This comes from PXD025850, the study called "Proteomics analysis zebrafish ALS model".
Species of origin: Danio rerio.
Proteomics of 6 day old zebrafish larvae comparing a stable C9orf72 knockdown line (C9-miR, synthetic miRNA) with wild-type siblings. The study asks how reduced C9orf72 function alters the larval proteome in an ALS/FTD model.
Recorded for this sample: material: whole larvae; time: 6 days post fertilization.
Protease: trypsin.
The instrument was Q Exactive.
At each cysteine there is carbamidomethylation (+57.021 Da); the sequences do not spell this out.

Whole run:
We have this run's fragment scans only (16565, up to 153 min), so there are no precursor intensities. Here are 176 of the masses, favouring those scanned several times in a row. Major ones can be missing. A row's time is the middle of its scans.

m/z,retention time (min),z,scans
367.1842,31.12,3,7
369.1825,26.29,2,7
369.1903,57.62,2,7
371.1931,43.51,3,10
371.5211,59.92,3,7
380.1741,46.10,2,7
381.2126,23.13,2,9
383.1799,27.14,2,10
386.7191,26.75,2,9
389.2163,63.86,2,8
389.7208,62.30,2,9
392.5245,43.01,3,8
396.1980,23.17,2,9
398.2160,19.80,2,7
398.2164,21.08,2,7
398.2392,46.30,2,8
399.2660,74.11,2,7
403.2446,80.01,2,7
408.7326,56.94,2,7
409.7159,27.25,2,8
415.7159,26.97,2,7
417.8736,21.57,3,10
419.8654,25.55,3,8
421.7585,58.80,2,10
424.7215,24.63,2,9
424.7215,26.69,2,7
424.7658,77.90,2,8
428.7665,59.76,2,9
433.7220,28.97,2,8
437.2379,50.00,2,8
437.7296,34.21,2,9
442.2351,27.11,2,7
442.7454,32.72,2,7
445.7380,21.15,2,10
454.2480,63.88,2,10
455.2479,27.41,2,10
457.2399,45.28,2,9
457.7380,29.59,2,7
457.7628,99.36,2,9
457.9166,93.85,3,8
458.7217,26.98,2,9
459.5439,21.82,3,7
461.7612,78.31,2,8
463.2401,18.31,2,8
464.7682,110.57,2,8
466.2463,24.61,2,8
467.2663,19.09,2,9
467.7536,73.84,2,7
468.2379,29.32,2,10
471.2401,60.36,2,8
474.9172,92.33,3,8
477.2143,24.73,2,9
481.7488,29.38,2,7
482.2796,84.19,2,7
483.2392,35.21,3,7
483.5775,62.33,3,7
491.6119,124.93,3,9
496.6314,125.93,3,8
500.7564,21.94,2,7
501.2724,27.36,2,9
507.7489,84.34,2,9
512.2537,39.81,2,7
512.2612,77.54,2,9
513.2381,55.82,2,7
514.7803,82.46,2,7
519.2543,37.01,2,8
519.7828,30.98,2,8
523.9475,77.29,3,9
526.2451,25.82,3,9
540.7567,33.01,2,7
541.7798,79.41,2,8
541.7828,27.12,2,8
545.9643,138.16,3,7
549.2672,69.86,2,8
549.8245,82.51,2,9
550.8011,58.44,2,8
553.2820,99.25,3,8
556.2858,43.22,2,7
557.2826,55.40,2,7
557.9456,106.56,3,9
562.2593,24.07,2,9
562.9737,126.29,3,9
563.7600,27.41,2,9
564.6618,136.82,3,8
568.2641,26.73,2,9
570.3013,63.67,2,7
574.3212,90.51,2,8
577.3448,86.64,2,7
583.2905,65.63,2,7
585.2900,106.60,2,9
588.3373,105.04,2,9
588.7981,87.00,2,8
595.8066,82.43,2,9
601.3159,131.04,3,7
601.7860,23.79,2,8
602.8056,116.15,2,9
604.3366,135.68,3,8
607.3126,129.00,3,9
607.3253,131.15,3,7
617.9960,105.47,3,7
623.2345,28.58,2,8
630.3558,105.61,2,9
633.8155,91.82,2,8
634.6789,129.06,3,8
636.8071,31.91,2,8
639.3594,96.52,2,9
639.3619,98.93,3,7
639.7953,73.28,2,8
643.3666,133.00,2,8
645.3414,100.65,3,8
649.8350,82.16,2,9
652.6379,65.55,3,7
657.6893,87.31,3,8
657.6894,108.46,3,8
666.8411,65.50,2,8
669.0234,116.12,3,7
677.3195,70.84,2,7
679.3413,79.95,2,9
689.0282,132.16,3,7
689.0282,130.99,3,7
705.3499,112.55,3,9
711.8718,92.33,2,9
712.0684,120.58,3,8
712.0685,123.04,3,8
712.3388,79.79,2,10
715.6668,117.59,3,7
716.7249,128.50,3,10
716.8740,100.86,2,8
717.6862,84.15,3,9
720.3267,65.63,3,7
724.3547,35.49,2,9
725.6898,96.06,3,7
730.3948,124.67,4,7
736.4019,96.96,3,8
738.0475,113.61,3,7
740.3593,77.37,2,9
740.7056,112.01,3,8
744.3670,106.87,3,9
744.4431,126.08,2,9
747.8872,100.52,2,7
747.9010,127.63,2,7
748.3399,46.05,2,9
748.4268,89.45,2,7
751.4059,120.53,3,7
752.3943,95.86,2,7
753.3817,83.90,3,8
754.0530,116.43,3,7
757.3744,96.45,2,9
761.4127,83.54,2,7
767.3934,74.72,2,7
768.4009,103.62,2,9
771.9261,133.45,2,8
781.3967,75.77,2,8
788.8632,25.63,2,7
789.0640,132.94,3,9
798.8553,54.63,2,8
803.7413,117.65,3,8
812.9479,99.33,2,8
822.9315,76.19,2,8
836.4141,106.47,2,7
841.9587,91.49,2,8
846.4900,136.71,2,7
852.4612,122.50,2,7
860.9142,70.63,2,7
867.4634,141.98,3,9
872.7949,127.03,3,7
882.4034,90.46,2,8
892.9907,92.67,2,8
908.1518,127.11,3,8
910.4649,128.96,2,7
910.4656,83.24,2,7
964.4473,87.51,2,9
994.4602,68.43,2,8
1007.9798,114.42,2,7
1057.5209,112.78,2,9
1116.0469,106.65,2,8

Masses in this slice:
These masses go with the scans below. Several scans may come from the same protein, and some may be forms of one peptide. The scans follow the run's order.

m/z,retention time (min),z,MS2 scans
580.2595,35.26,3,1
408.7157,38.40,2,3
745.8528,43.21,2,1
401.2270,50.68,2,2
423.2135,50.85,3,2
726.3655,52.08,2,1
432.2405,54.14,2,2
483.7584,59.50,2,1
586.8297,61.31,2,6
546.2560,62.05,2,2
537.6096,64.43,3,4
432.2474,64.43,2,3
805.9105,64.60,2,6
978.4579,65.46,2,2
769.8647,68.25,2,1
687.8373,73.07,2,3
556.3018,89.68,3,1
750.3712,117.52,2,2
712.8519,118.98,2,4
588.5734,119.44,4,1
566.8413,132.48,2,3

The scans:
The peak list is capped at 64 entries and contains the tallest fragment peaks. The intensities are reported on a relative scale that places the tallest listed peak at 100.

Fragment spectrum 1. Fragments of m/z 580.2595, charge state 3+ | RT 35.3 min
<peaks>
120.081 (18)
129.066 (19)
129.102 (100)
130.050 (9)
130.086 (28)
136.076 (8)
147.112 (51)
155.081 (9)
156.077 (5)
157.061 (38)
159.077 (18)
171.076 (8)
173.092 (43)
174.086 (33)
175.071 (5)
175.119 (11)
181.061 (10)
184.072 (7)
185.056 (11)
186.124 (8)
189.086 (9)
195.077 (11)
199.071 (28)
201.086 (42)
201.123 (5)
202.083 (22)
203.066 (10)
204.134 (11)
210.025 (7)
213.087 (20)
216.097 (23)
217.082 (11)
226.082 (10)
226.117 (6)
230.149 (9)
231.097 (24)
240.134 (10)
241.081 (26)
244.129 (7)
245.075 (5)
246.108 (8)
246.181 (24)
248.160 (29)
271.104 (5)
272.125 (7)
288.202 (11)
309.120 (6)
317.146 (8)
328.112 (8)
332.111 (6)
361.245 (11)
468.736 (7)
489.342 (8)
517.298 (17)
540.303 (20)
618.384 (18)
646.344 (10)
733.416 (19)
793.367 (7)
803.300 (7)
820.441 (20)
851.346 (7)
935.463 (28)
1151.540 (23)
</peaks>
Likeliest peptide: NSQEESEDSDEKLTK
Match probability: 0.99
Identified fragments:
* 147.112 = y1 +K
* 248.160 = y2 +T
* 361.245 = y3 +L
* 489.342 = y4 +K
* 618.384 = y5 +E
* 733.416 = y6 +D
* 820.441 = y7 +S
* 935.463 = y8 +D
* 1151.540 = y10 +SE
* 202.083 = b2 +NS
* 129.102 = y1-18
* 130.086 = y1-17
* 230.149 = y2-18
* 184.072 = b2-18
* 185.056 = b2-17
* 174.086 = a2
* 332.111 = internal SED

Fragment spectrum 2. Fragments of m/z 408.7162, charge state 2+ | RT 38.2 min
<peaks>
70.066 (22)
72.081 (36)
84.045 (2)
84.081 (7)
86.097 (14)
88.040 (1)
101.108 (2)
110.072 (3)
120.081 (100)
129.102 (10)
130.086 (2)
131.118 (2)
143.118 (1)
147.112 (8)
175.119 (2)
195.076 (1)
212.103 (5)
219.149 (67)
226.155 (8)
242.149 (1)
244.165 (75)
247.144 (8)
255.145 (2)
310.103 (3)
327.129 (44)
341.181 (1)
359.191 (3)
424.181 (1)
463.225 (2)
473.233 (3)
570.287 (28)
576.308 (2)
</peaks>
Likeliest peptide: FVPNDPK
Match probability: 0.99
Identified fragments:
* 147.112 = y1 +K
* 244.165 = y2 +P
* 359.191 = y3 +D
* 473.233 = y4 +N
* 570.287 = y5 +P
* 247.144 = b2 +FV
* 129.102 = y1-18
* 130.086 = y1-17
* 226.155 = y2-18
* 341.181 = y3-18
* 219.149 = a2
* 212.103 = internal PN
* 327.129 = internal PND
* 424.181 = internal PNDP
* 70.066 = immonium P
* 72.081 = immonium V
* 84.081 = immonium K-17
* 88.040 = immonium D
* 101.108 = immonium K
* 120.081 = immonium F

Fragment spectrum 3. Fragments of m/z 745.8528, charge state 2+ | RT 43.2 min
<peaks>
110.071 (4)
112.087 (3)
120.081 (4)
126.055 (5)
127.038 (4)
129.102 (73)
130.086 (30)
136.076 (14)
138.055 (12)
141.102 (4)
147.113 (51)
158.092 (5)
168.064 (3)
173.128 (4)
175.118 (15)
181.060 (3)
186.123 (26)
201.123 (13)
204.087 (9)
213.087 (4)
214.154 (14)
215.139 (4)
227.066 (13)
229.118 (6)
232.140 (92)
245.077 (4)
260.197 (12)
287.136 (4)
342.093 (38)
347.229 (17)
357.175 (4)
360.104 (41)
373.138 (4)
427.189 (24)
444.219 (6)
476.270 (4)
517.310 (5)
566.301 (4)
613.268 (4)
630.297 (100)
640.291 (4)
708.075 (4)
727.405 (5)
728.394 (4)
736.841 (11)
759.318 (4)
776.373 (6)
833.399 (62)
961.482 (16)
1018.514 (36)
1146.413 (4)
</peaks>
Likeliest peptide: EDDLGKGGNEESLK
Match probability: 0.99
Identified fragments:
* 147.113 = y1 +K
* 260.197 = y2 +L
* 347.229 = y3 +S
* 476.270 = y4 +E
* 776.373 = y7 +GNE
* 833.399 = y8 +G
* 1018.514 = y10 +GK
* 566.301 = y11^2 +L
* 245.077 = b2 +ED
* 360.104 = b3 +D
* 129.102 = y1-18
* 130.086 = y1-17
* 227.066 = b2-18
* 342.093 = b3-18
* 640.291 = b6-18
* 736.841 = parent-18^2
* 173.128 = internal SL-28
* 186.123 = internal GK
* 201.123 = internal SL
* 229.118 = internal DL
* 373.138 = internal NEE

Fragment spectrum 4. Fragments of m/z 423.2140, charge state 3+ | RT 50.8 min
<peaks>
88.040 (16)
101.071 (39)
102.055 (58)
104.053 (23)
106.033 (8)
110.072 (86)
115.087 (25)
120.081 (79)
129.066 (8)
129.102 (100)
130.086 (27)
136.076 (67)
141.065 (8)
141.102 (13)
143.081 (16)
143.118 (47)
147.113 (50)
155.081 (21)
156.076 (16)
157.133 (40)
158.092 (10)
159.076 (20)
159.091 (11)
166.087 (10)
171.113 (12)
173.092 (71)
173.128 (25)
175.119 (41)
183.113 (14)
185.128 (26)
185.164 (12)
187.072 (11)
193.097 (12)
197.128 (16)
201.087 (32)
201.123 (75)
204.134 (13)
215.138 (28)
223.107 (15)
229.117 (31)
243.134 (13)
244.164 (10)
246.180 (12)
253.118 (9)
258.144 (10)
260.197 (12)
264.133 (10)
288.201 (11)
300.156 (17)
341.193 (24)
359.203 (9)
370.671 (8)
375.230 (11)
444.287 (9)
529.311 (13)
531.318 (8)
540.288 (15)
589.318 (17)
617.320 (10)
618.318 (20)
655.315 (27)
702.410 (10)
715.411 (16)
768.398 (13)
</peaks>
Likeliest peptide: AELDALDAQHGK
Match probability: 0.99
Identified fragments:
* 147.113 = y1 +K
* 204.134 = y2 +G
* 341.193 = y3 +H
* 540.288 = y5 +AQ
* 655.315 = y6 +D
* 768.398 = y7 +L
* 201.087 = b2 +AE
* 129.102 = y1-18
* 130.086 = y1-17
* 173.092 = a2
* 300.156 = internal LDA
* 88.040 = immonium D
* 101.071 = immonium Q
* 102.055 = immonium E
* 110.072 = immonium H

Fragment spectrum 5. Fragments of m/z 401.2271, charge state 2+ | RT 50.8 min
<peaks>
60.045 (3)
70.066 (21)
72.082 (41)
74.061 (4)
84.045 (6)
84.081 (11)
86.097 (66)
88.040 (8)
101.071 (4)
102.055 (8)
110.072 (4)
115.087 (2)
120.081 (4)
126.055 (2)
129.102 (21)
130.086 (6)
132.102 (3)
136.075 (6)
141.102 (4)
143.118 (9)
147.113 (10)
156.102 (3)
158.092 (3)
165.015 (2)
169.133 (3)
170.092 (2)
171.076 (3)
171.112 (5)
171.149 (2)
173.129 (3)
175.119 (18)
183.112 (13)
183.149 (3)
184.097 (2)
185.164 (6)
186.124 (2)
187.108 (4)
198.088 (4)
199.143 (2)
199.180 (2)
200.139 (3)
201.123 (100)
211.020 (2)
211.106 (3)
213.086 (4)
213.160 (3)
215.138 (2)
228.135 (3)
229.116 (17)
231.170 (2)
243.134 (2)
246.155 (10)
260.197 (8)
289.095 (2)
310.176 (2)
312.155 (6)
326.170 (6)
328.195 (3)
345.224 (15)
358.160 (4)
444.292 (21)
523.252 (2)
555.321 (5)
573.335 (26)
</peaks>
Likeliest peptide: DLEVVAR
Match probability: 0.70
Identified fragments:
* 175.119 = y1 +R
* 246.155 = y2 +A
* 345.224 = y3 +V
* 444.292 = y4 +V
* 573.335 = y5 +E
* 229.116 = b2 +DL
* 358.160 = b3 +E
* 158.092 = y1-17
* 328.195 = y3-17
* 555.321 = y5-18
* 211.106 = b2-18
* 88.040 = a1
* 201.123 = a2
* 143.118 = internal VA-28
* 171.112 = internal VA
* 171.149 = internal VV-28
* 199.143 = internal VV
* 215.138 = internal LE-28
* 243.134 = internal LE
* 72.082 = immonium V
* 84.045 = immonium E-18
* 86.097 = immonium L/I
* 102.055 = immonium E

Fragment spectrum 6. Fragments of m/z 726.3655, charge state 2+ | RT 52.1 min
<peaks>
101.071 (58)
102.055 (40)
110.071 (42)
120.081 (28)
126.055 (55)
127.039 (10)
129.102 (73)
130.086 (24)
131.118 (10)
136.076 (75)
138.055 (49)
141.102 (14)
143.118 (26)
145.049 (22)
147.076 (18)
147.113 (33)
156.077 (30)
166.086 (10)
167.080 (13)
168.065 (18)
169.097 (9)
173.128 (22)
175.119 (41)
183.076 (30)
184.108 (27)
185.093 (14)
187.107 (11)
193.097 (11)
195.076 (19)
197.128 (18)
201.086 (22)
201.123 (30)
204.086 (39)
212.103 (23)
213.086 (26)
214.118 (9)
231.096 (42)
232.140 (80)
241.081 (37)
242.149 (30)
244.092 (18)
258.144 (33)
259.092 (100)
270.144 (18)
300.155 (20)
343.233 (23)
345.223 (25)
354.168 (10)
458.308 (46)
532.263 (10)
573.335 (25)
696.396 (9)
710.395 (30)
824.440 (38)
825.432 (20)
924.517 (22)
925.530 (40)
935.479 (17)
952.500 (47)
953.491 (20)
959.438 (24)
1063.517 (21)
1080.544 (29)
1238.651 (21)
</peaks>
Likeliest peptide: EEIQQNHDLIGR
Match probability: 0.99
Identified fragments:
* 175.119 = y1 +R
* 232.140 = y2 +G
* 345.223 = y3 +I
* 458.308 = y4 +L
* 573.335 = y5 +D
* 710.395 = y6 +H
* 824.440 = y7 +N
* 952.500 = y8 +Q
* 1080.544 = y9 +Q
* 259.092 = b2 +EE
* 1063.517 = y9-17
* 532.263 = y9-17^2
* 241.081 = b2-18
* 354.168 = b3-18
* 102.055 = a1
* 231.096 = a2
* 101.071 = immonium Q
* 110.071 = immonium H

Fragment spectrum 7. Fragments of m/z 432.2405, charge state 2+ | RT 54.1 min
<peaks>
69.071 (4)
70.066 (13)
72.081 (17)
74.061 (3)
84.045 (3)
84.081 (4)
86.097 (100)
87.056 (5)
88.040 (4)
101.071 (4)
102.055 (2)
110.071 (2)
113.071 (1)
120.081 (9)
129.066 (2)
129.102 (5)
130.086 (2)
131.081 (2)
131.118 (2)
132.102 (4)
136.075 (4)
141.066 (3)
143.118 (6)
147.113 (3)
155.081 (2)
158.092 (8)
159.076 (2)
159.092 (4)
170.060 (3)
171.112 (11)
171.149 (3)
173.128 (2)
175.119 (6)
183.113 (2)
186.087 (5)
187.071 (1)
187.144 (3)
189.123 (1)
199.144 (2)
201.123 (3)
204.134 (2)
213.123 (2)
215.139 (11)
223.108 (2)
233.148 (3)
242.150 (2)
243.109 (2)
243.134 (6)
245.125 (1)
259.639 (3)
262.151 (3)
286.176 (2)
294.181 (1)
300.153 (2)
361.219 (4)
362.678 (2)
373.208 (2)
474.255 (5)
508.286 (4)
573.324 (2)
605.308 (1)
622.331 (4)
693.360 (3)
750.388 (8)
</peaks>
Likeliest peptide: IGANFVSR
Match probability: 0.99
Identified fragments:
* 175.119 = y1 +R
* 262.151 = y2 +S
* 361.219 = y3 +V
* 508.286 = y4 +F
* 622.331 = y5 +N
* 693.360 = y6 +A
* 750.388 = y7 +G
* 171.112 = b2 +IG
* 242.150 = b3 +A
* 158.092 = y1-17
* 245.125 = y2-17
* 605.308 = y5-17
* 143.118 = a2
* 101.071 = internal GA-28
* 129.066 = internal GA
* 186.087 = internal AN
* 243.109 = internal GAN
* 72.081 = immonium V
* 86.097 = immonium L/I
* 87.056 = immonium N
* 120.081 = immonium F

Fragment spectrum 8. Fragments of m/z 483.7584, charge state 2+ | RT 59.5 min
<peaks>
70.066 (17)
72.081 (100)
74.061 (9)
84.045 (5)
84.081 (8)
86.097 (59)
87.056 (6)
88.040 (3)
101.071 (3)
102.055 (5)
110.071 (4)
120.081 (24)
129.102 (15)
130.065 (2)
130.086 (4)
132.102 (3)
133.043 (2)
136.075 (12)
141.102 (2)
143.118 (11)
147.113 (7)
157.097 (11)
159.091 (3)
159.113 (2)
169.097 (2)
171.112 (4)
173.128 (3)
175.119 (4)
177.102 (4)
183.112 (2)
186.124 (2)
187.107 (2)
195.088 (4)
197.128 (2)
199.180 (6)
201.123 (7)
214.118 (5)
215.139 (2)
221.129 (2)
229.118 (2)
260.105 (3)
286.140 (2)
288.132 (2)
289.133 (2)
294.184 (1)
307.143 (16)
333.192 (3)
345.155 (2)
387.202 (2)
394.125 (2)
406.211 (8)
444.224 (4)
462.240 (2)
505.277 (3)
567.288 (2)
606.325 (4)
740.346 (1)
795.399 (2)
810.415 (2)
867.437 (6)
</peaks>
Likeliest peptide: VGGFTVVCK
Match probability: 0.99
Identified fragments:
* 147.113 = y1 +K
* 307.143 = y2 +C
* 406.211 = y3 +V
* 505.277 = y4 +V
* 606.325 = y5 +T
* 810.415 = y7 +GF
* 867.437 = y8 +G
* 157.097 = b2 +VG
* 214.118 = b3 +G
* 130.086 = y1-17
* 289.133 = y2-18
* 444.224 = b5-18
* 129.102 = a2
* 186.124 = a3
* 173.128 = internal TV-28
* 183.112 = internal TV-18
* 201.123 = internal TV
* 260.105 = internal VC
* 72.081 = immonium V
* 74.061 = immonium T
* 84.081 = immonium K-17
* 120.081 = immonium F
* 133.043 = immonium C(cam)

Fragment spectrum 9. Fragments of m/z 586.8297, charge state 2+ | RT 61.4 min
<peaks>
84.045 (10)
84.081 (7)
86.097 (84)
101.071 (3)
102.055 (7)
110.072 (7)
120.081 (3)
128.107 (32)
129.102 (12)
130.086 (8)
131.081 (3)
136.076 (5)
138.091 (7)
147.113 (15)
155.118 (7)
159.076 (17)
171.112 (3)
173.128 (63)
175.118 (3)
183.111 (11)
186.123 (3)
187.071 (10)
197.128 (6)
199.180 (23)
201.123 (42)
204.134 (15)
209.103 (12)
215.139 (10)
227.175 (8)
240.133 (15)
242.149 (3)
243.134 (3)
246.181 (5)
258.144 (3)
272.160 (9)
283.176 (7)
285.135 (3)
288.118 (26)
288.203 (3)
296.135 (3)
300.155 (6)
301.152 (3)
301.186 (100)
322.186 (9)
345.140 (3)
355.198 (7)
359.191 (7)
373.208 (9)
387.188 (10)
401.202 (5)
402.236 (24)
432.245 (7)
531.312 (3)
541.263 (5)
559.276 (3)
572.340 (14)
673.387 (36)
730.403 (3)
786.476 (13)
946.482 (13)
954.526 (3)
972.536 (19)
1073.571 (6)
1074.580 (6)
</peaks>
Likeliest peptide: VTGEITGLTPGK
Match probability: 0.99
Identified fragments:
* 147.113 = y1 +K
* 204.134 = y2 +G
* 301.186 = y3 +P
* 402.236 = y4 +T
* 572.340 = y6 +GL
* 673.387 = y7 +T
* 786.476 = y8 +I
* 972.536 = y10 +GE
* 201.123 = b2 +VT
* 258.144 = b3 +G
* 387.188 = b4 +E
* 129.102 = y1-18
* 130.086 = y1-17
* 186.123 = y2-18
* 283.176 = y3-18
* 954.526 = y10-18
* 183.111 = b2-18
* 240.133 = b3-18
* 173.128 = a2
* 359.191 = a4
* 131.081 = internal TG-28
* 159.076 = internal TG
* 171.112 = internal GL
* 187.071 = internal GE
* 197.128 = internal IT-18
* 215.139 = internal IT
* 243.134 = internal EI
* 272.160 = internal ITG
* 288.118 = internal TGE
* 300.155 = internal GEI
* 373.208 = internal TGLT
* 401.202 = internal TGEI
* 84.045 = immonium E-18
* 84.081 = immonium K-17
* 86.097 = immonium L/I
* 102.055 = immonium E

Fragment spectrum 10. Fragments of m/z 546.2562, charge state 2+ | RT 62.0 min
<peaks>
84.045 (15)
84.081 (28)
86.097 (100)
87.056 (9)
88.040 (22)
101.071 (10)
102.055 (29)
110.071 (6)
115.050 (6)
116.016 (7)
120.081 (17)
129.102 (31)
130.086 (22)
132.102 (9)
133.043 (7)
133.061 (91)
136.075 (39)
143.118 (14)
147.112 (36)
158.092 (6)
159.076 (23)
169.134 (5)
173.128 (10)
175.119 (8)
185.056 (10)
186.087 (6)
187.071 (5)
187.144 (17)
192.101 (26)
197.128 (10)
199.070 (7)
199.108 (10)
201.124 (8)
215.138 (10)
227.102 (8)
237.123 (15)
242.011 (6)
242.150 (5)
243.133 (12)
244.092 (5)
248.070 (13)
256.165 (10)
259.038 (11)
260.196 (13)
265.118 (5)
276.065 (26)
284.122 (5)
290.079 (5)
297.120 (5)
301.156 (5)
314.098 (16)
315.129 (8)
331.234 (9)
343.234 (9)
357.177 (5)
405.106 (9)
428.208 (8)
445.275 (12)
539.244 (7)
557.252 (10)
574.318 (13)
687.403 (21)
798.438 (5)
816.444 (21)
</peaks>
Likeliest peptide: DCELENAIK
Match probability: 0.99
Identified fragments:
* 147.112 = y1 +K
* 260.196 = y2 +I
* 331.234 = y3 +A
* 445.275 = y4 +N
* 574.318 = y5 +E
* 687.403 = y6 +L
* 816.444 = y7 +E
* 276.065 = b2 +DC
* 405.106 = b3 +E
* 129.102 = y1-18
* 130.086 = y1-17
* 798.438 = y7-18
* 88.040 = a1
* 248.070 = a2
* 297.120 = internal ENA-18
* 315.129 = internal ENA
* 357.177 = internal LEN
* 84.045 = immonium E-18
* 84.081 = immonium K-17
* 86.097 = immonium L/I
* 87.056 = immonium N
* 102.055 = immonium E
* 133.043 = immonium C(cam)

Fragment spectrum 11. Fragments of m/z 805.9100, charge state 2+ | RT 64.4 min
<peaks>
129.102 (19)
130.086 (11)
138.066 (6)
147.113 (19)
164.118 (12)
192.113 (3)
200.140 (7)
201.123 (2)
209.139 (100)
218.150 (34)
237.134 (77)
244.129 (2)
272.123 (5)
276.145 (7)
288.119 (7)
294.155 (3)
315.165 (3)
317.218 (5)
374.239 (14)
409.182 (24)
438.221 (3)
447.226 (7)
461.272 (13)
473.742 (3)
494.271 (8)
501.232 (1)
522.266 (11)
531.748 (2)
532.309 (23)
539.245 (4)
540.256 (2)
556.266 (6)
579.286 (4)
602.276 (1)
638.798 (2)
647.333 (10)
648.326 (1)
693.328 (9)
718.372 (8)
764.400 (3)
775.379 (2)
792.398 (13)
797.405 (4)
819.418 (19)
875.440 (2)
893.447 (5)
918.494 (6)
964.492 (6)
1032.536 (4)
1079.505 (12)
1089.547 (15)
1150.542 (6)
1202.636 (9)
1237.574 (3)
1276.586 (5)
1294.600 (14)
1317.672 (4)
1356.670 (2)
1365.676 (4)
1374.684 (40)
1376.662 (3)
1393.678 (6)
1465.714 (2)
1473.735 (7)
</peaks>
Likeliest peptide: HVGDLGNVTADASGVAK
Match probability: 0.99
Identified fragments:
* 147.113 = y1 +K
* 218.150 = y2 +A
* 317.218 = y3 +V
* 374.239 = y4 +G
* 461.272 = y5 +S
* 532.309 = y6 +A
* 647.333 = y7 +D
* 718.372 = y8 +A
* 819.418 = y9 +T
* 918.494 = y10 +V
* 1032.536 = y11 +N
* 1089.547 = y12 +G
* 1202.636 = y13 +L
* 1317.672 = y14 +D
* 1374.684 = y15 +G
* 237.134 = b2 +HV
* 294.155 = b3 +G
* 409.182 = b4 +D
* 522.266 = b5 +L
* 579.286 = b6 +G
* 693.328 = b7 +N
* 792.398 = b8 +V
* 893.447 = b9 +T
* 447.226 = b9^2
* 964.492 = b10 +A
* 1079.505 = b11 +D
* 540.256 = b11^2
* 1150.542 = b12 +A
* 1237.574 = b13 +S
* 1294.600 = b14 +G
* 1393.678 = b15 +V
* 129.102 = y1-18
* 130.086 = y1-17
* 200.140 = y2-18
* 201.123 = y2-17
* 1356.670 = y15-18
* 276.145 = b3-18
* 775.379 = b8-17
* 875.440 = b9-18
* 438.221 = b9-18^2
* 473.742 = b10-18^2
* 531.748 = b11-17^2
* 1276.586 = b14-18
* 638.798 = b14-18^2
* 209.139 = a2
* 494.271 = a5
* 764.400 = a8
* 1365.676 = a15
* 244.129 = internal SGV
* 272.123 = internal VGD
* 288.119 = internal TAD
* 315.165 = internal NVT

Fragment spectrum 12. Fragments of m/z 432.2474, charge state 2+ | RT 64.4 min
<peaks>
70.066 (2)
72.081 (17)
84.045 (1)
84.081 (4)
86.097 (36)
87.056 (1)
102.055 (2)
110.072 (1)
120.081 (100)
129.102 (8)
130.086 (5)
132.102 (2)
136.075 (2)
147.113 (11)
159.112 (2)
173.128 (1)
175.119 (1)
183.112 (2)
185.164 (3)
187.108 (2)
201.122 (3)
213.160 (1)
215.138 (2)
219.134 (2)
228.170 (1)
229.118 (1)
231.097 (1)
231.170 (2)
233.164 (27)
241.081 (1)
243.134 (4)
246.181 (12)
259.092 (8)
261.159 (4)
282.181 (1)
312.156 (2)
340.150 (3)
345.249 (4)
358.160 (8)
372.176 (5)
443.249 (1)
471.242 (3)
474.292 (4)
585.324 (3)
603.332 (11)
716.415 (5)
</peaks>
Likeliest peptide: FLEEVVK
Match probability: 0.99
Identified fragments:
* 147.113 = y1 +K
* 246.181 = y2 +V
* 345.249 = y3 +V
* 474.292 = y4 +E
* 603.332 = y5 +E
* 716.415 = y6 +L
* 261.159 = b2 +FL
* 129.102 = y1-18
* 130.086 = y1-17
* 228.170 = y2-18
* 585.324 = y5-18
* 233.164 = a2
* 201.122 = internal EV-28
* 215.138 = internal LE-28
* 229.118 = internal EV
* 231.097 = internal EE-28
* 241.081 = internal EE-18
* 243.134 = internal LE
* 259.092 = internal EE
* 340.150 = internal EEV-18
* 358.160 = internal EEV
* 372.176 = internal LEE
* 471.242 = internal LEEV
* 72.081 = immonium V
* 84.045 = immonium E-18
* 84.081 = immonium K-17
* 86.097 = immonium L/I
* 102.055 = immonium E
* 120.081 = immonium F

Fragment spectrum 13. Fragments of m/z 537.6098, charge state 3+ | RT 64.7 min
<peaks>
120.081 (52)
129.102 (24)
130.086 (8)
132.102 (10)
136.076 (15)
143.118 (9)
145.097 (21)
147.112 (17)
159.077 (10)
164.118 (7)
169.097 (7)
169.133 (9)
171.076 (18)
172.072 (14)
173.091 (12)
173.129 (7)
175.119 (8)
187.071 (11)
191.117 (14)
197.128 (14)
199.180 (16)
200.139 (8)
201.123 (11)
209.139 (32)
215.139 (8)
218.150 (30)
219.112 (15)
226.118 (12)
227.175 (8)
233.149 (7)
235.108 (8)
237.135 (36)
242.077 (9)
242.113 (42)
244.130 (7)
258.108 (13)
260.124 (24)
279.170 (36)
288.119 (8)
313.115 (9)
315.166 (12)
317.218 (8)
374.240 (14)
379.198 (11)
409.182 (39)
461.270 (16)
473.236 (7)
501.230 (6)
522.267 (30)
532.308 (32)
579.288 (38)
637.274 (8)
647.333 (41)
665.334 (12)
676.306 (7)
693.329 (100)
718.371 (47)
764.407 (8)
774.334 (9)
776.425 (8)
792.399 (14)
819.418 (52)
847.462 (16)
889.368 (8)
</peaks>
The same neutral mass as scan 11, in a different charge state and at about the same time. The peaks in common include scan 11's y2, y3, y4, y5, y6, y7, y8 and y9.
Likeliest peptide: HVGDLGNVTADASGVAK
Match probability: 0.99
Identified fragments:
* 147.112 = y1 +K
* 218.150 = y2 +A
* 317.218 = y3 +V
* 374.240 = y4 +G
* 461.270 = y5 +S
* 532.308 = y6 +A
* 647.333 = y7 +D
* 718.371 = y8 +A
* 819.418 = y9 +T
* 237.135 = b2 +HV
* 409.182 = b4 +GD
* 522.267 = b5 +L
* 579.288 = b6 +G
* 693.329 = b7 +N
* 792.399 = b8 +V
* 129.102 = y1-18
* 130.086 = y1-17
* 200.139 = y2-18
* 201.123 = y2-17
* 315.166 = y7-18^2
* 676.306 = b7-17
* 209.139 = a2
* 665.334 = a7
* 764.407 = a8
* 145.097 = internal TA-28
* 159.077 = internal AS
* 172.072 = internal GN
* 173.091 = internal TA
* 187.071 = internal AD
* 226.118 = internal SGV-18
* 244.130 = internal SGV
* 258.108 = internal ADA
* 288.119 = internal TAD

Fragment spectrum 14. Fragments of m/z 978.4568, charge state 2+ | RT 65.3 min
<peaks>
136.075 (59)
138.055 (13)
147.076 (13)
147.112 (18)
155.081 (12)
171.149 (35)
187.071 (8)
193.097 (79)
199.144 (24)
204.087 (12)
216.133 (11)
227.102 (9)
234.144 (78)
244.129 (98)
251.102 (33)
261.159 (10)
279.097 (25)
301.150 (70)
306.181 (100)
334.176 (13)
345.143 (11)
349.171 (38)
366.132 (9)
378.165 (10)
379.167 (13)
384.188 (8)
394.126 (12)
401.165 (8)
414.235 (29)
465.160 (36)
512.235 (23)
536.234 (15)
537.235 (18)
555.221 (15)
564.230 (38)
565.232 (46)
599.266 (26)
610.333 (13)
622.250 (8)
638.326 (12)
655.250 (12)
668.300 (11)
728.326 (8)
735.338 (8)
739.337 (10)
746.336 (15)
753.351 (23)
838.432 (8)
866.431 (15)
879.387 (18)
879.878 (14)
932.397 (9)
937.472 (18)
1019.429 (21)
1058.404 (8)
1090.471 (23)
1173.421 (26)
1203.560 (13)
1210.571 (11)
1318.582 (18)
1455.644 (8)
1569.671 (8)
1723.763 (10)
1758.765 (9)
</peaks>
Likeliest peptide: VVSTGGHDLASGEFSYDSK
Match probability: 0.99
Identified fragments:
* 147.112 = y1 +K
* 234.144 = y2 +S
* 349.171 = y3 +D
* 512.235 = y4 +Y
* 599.266 = y5 +S
* 746.336 = y6 +F
* 932.397 = y8 +GE
* 1019.429 = y9 +S
* 1090.471 = y10 +A
* 1203.560 = y11 +L
* 1318.582 = y12 +D
* 1455.644 = y13 +H
* 728.326 = y13^2
* 1569.671 = y15 +GG
* 879.387 = y17^2 +ST
* 199.144 = b2 +VV
* 638.326 = b7
* 753.351 = b8 +D
* 866.431 = b9 +L
* 937.472 = b10 +A
* 1210.571 = b13 +SGE
* 216.133 = y2-18
* 735.338 = b8-18
* 171.149 = a2
* 610.333 = a7
* 366.132 = internal SYD
* 136.075 = immonium Y

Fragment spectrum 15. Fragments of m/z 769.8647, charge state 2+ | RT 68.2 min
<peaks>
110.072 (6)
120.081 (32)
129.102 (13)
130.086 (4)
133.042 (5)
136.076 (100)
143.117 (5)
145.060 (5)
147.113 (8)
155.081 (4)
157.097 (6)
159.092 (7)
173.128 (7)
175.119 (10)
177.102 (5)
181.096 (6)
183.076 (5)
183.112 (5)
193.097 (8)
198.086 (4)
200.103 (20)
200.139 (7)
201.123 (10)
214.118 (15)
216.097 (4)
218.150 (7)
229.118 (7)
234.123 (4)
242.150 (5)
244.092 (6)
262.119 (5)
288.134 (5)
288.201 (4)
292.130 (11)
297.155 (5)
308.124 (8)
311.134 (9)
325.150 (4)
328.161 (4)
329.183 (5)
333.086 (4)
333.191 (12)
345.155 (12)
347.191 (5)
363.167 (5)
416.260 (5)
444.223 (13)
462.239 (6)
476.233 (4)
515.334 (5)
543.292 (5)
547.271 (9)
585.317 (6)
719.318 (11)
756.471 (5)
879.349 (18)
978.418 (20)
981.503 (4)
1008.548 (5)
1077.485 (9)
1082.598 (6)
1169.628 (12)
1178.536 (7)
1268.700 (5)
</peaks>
Likeliest peptide: VGGFTVVCGDAEEAK
Match probability: 0.99
Identified fragments:
* 147.113 = y1 +K
* 218.150 = y2 +A
* 347.191 = y3 +E
* 476.233 = y4 +E
* 547.271 = y5 +A
* 719.318 = y7 +GD
* 879.349 = y8 +C
* 978.418 = y9 +V
* 1077.485 = y10 +V
* 1178.536 = y11 +T
* 157.097 = b2 +VG
* 214.118 = b3 +G
* 130.086 = y1-17
* 200.139 = y2-18
* 201.123 = y2-17
* 329.183 = y3-18
* 444.223 = b5-18
* 543.292 = b6-18
* 129.102 = a2
* 244.092 = internal GDA
* 262.119 = internal GGF
* 333.086 = internal CGD
* 363.167 = internal GGFT
* 120.081 = immonium F
* 133.042 = immonium C(cam)

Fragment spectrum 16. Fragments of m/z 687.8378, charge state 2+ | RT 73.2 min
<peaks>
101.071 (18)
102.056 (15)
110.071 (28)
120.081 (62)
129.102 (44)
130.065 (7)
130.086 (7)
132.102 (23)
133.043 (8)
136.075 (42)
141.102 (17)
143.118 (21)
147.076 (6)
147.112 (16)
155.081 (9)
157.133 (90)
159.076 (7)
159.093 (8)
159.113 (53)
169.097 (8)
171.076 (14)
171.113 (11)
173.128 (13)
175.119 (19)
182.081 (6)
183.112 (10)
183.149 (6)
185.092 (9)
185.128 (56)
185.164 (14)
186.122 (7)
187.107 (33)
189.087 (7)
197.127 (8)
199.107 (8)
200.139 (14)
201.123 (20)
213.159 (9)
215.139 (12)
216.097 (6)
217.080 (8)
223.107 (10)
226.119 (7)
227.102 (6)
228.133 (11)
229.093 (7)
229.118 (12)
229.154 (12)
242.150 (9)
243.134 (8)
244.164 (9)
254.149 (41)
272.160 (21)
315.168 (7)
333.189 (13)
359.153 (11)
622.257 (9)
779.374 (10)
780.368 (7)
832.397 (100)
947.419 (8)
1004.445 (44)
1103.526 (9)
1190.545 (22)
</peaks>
Likeliest peptide: AISVGDPLCEGTR
Match probability: 0.99
Identified fragments:
* 175.119 = y1 +R
* 333.189 = y3 +GT
* 622.257 = y5 +CE
* 832.397 = y7 +PL
* 947.419 = y8 +D
* 1004.445 = y9 +G
* 1103.526 = y10 +V
* 1190.545 = y11 +S
* 185.128 = b2 +AI
* 272.160 = b3 +S
* 254.149 = b3-18
* 157.133 = a2
* 244.164 = a3
* 359.153 = internal SVGD
* 102.056 = immonium E
* 133.043 = immonium C(cam)

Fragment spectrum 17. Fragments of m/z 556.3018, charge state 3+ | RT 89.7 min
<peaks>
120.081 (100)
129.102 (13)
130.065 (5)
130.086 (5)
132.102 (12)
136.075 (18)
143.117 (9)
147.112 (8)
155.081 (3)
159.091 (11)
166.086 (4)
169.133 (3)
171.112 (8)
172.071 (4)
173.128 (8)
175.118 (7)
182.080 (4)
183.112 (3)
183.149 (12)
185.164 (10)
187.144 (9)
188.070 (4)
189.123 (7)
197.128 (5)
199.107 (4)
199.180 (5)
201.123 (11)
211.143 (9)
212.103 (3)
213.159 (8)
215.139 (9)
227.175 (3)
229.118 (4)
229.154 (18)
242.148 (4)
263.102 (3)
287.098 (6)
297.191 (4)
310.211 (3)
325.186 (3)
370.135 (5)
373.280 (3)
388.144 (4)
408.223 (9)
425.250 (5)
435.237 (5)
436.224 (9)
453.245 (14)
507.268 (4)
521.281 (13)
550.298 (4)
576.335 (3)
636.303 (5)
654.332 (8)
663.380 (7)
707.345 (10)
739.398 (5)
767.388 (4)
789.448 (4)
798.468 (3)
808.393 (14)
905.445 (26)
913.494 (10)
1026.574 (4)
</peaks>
Likeliest peptide: QGGPIPIVPTADFQAR
Match probability: 0.99
Identified fragments:
* 175.118 = y1 +R
* 521.281 = y4 +FQA
* 636.303 = y5 +D
* 707.345 = y6 +A
* 808.393 = y7 +T
* 905.445 = y8 +P
* 453.245 = b5
* 550.298 = b6 +P
* 663.380 = b7 +I
* 435.237 = b5-18
* 425.250 = a5
* 212.103 = internal GGP
* 310.211 = internal PIV
* 325.186 = internal GGPI
* 120.081 = immonium F

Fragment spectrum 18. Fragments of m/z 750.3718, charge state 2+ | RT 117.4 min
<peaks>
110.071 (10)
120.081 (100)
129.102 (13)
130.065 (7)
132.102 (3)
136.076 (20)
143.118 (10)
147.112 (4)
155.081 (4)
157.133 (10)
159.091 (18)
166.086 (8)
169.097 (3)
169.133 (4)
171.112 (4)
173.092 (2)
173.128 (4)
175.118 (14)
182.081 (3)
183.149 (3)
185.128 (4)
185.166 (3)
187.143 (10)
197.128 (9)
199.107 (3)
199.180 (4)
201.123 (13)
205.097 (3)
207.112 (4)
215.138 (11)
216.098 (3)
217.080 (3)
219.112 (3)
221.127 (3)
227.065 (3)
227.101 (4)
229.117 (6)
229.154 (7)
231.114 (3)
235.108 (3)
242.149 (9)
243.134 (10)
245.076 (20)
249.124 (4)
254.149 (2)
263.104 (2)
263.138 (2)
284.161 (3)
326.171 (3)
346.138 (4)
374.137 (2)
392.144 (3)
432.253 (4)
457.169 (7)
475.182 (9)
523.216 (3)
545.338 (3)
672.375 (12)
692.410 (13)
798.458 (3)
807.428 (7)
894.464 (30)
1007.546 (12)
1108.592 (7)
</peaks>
Likeliest peptide: EDFTLSDFISAVR
Match probability: 0.99
Identified fragments:
* 175.118 = y1 +R
* 432.253 = y4 +SAV
* 545.338 = y5 +I
* 692.410 = y6 +F
* 807.428 = y7 +D
* 894.464 = y8 +S
* 1007.546 = y9 +L
* 1108.592 = y10 +T
* 245.076 = b2 +ED
* 392.144 = b3 +F
* 227.065 = b2-18
* 374.137 = b3-18
* 475.182 = b4-18
* 217.080 = a2
* 143.118 = internal AV-28
* 171.112 = internal AV
* 173.128 = internal LS-28
* 187.143 = internal TL-28
* 197.128 = internal TL-18
* 201.123 = internal LS
* 215.138 = internal TL
* 221.127 = internal FT-28
* 231.114 = internal FT-18
* 235.108 = internal DF-28
* 249.124 = internal FT
* 263.104 = internal DF
* 120.081 = immonium F

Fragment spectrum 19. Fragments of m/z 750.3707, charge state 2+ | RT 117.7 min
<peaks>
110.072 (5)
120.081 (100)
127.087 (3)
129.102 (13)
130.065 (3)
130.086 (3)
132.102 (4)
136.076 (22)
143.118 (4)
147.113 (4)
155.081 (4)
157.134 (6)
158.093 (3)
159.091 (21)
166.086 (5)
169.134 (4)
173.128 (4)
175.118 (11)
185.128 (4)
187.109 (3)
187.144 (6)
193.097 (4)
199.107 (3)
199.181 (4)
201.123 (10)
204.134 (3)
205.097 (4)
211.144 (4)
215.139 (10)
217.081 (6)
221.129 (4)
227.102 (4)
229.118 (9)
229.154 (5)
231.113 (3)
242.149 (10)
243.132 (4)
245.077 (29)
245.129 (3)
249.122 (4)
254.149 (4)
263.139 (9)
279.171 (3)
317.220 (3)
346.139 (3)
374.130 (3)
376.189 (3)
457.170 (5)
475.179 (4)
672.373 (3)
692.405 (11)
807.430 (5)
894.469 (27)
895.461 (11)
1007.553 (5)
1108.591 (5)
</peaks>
The same precursor as scan 18 and at about the same time. Shared peaks include scan 18's b2, y1, y6, y7, y8, y9 and y10.
Likeliest peptide: EDFTLSDFISAVR
Match probability: 0.99
Identified fragments:
* 175.118 = y1 +R
* 692.405 = y6
* 807.430 = y7 +D
* 894.469 = y8 +S
* 1007.553 = y9 +L
* 1108.591 = y10 +T
* 245.077 = b2 +ED
* 158.093 = y1-17
* 374.130 = b3-18
* 475.179 = b4-18
* 217.081 = a2
* 173.128 = internal LS-28
* 187.144 = internal TL-28
* 201.123 = internal LS
* 215.139 = internal TL
* 221.129 = internal FT-28
* 231.113 = internal FT-18
* 249.122 = internal FT
* 120.081 = immonium F

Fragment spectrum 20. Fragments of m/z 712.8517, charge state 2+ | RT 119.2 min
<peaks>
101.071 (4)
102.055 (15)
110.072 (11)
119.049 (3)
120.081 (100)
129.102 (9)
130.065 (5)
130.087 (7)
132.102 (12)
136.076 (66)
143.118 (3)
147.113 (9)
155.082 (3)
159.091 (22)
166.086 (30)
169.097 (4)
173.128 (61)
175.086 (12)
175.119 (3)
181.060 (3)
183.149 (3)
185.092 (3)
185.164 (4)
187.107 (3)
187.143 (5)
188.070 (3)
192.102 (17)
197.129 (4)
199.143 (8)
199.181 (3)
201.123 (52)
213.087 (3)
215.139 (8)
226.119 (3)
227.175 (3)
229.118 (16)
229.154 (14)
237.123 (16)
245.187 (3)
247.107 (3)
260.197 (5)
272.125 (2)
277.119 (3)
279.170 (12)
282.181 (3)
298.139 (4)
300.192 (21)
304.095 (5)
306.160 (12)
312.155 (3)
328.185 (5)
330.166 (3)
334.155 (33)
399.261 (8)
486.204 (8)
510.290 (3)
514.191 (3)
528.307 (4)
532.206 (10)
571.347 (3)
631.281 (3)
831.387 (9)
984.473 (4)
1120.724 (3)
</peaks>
Likeliest peptide: TVVVEMGDVESLF
Match probability: 0.99
Identified fragments:
* 166.086 = y1 +F
* 279.170 = y2 +L
* 201.123 = b2 +TV
* 300.192 = b3 +V
* 399.261 = b4 +V
* 528.307 = b5 +E
* 831.387 = b8 +MGD
* 282.181 = b3-18
* 510.290 = b5-18
* 173.128 = a2
* 199.143 = internal VV
* 229.118 = internal VE
* 272.125 = internal GDV
* 304.095 = internal MGD
* 312.155 = internal ESL-18
* 328.185 = internal VVE
* 330.166 = internal ESL
* 102.055 = immonium E
* 120.081 = immonium F

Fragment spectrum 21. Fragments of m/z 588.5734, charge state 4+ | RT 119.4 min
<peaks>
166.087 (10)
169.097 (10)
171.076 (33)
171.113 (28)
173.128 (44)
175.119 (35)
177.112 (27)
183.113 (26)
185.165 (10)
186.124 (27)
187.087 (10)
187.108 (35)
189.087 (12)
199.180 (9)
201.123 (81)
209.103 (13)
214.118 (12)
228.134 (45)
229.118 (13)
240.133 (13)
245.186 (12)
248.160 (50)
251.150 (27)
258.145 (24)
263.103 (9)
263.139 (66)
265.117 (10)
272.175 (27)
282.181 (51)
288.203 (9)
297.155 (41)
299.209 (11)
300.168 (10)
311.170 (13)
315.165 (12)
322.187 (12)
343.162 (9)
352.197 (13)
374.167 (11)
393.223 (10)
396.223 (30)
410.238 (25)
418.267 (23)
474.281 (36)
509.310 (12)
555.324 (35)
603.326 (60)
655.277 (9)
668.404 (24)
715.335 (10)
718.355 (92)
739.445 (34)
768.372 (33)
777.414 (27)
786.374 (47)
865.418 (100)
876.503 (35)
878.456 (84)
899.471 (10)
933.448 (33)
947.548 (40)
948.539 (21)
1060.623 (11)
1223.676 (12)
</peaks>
Likeliest peptide: ISVAGVTSANVEYLAHAIHAVTK
Match probability: 0.90
Identified fragments:
* 248.160 = y2 +TK
* 418.267 = y4 +AV
* 555.324 = y5 +H
* 668.404 = y6 +I
* 739.445 = y7 +A
* 876.503 = y8 +H
* 947.548 = y9 +A
* 1060.623 = y10 +L
* 201.123 = b2 +IS
* 183.113 = b2-18
* 282.181 = b3-18
* 410.238 = b5-18
* 509.310 = b6-18
* 173.128 = a2
* 228.134 = internal VAG
* 240.133 = internal SVA-18
* 258.145 = internal SVA
* 315.165 = internal SVAG
* 322.187 = internal LAH
* 343.162 = internal NVE
* 374.167 = internal TSAN
* 393.223 = internal LAHA

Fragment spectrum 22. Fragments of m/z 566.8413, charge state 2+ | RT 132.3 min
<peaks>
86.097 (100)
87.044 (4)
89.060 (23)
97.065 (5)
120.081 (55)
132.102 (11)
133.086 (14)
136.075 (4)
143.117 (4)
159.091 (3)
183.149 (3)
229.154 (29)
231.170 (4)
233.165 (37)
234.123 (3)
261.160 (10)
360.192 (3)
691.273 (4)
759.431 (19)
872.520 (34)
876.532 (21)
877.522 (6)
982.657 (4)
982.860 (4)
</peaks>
Likeliest peptide: none found

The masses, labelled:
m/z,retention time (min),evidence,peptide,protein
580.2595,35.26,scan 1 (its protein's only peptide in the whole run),NSQEESEDSDEKLTK,nucks1a (rests on one peptide)
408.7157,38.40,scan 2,FVPNDPK,aldh9a1a
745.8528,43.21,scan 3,EDDLGKGGNEESLK,sod1
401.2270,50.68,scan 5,DLEVVAR (uncertain),"slc1a2b, if the peptide is right"
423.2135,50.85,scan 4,AELDALDAQHGK,slc1a2b
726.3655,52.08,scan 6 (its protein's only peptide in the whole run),EEIQQNHDLIGR,ndrg1a (rests on one peptide)
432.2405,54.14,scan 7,IGANFVSR,got2a
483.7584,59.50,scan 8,VGGFTVVCK,got2a
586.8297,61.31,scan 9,VTGEITGLTPGK,sod1
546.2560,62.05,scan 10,DCELENAIK,aldh9a1a
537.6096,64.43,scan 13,HVGDLGNVTADASGVAK,sod1
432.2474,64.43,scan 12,FLEEVVK,aldh9a1a
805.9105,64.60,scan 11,HVGDLGNVTADASGVAK,sod1
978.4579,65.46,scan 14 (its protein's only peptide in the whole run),VVSTGGHDLASGEFSYDSK,epd (rests on one peptide)
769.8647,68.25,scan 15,VGGFTVVCGDAEEAK,a variant or close relative of got2a
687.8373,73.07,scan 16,AISVGDPLCEGTR,aldh9a1a
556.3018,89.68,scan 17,QGGPIPIVPTADFQAR,glud1b
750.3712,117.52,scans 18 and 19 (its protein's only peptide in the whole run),EDFTLSDFISAVR,uba6 (rests on one peptide)
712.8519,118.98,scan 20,TVVVEMGDVESLF,aldh9a1a
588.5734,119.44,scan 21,ISVAGVTSANVEYLAHAIHAVTK,got2a
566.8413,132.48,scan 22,no label,-

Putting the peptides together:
- Scans 2, 10, 12, 16 and 20: 5 peptides of 4-trimethylaminobutyraldehyde dehydrogenase A (aldh9a1a, Q7ZVB2). These scans cover residues 280-288, 318-324, 328-340, 374-380 and 496-508 of its 508 residues.
- Scans 3, 9, 11 and 13: 3 peptides of Superoxide dismutase [Cu-Zn] (sod1, O73872). These scans cover residues 32-43, 81-97 and 124-137 of its 154 residues.
- Scans 7, 8, 15 and 21: 4 peptides of Aspartate aminotransferase, mitochondrial (got2a, Q7SYK7) or of its close relatives.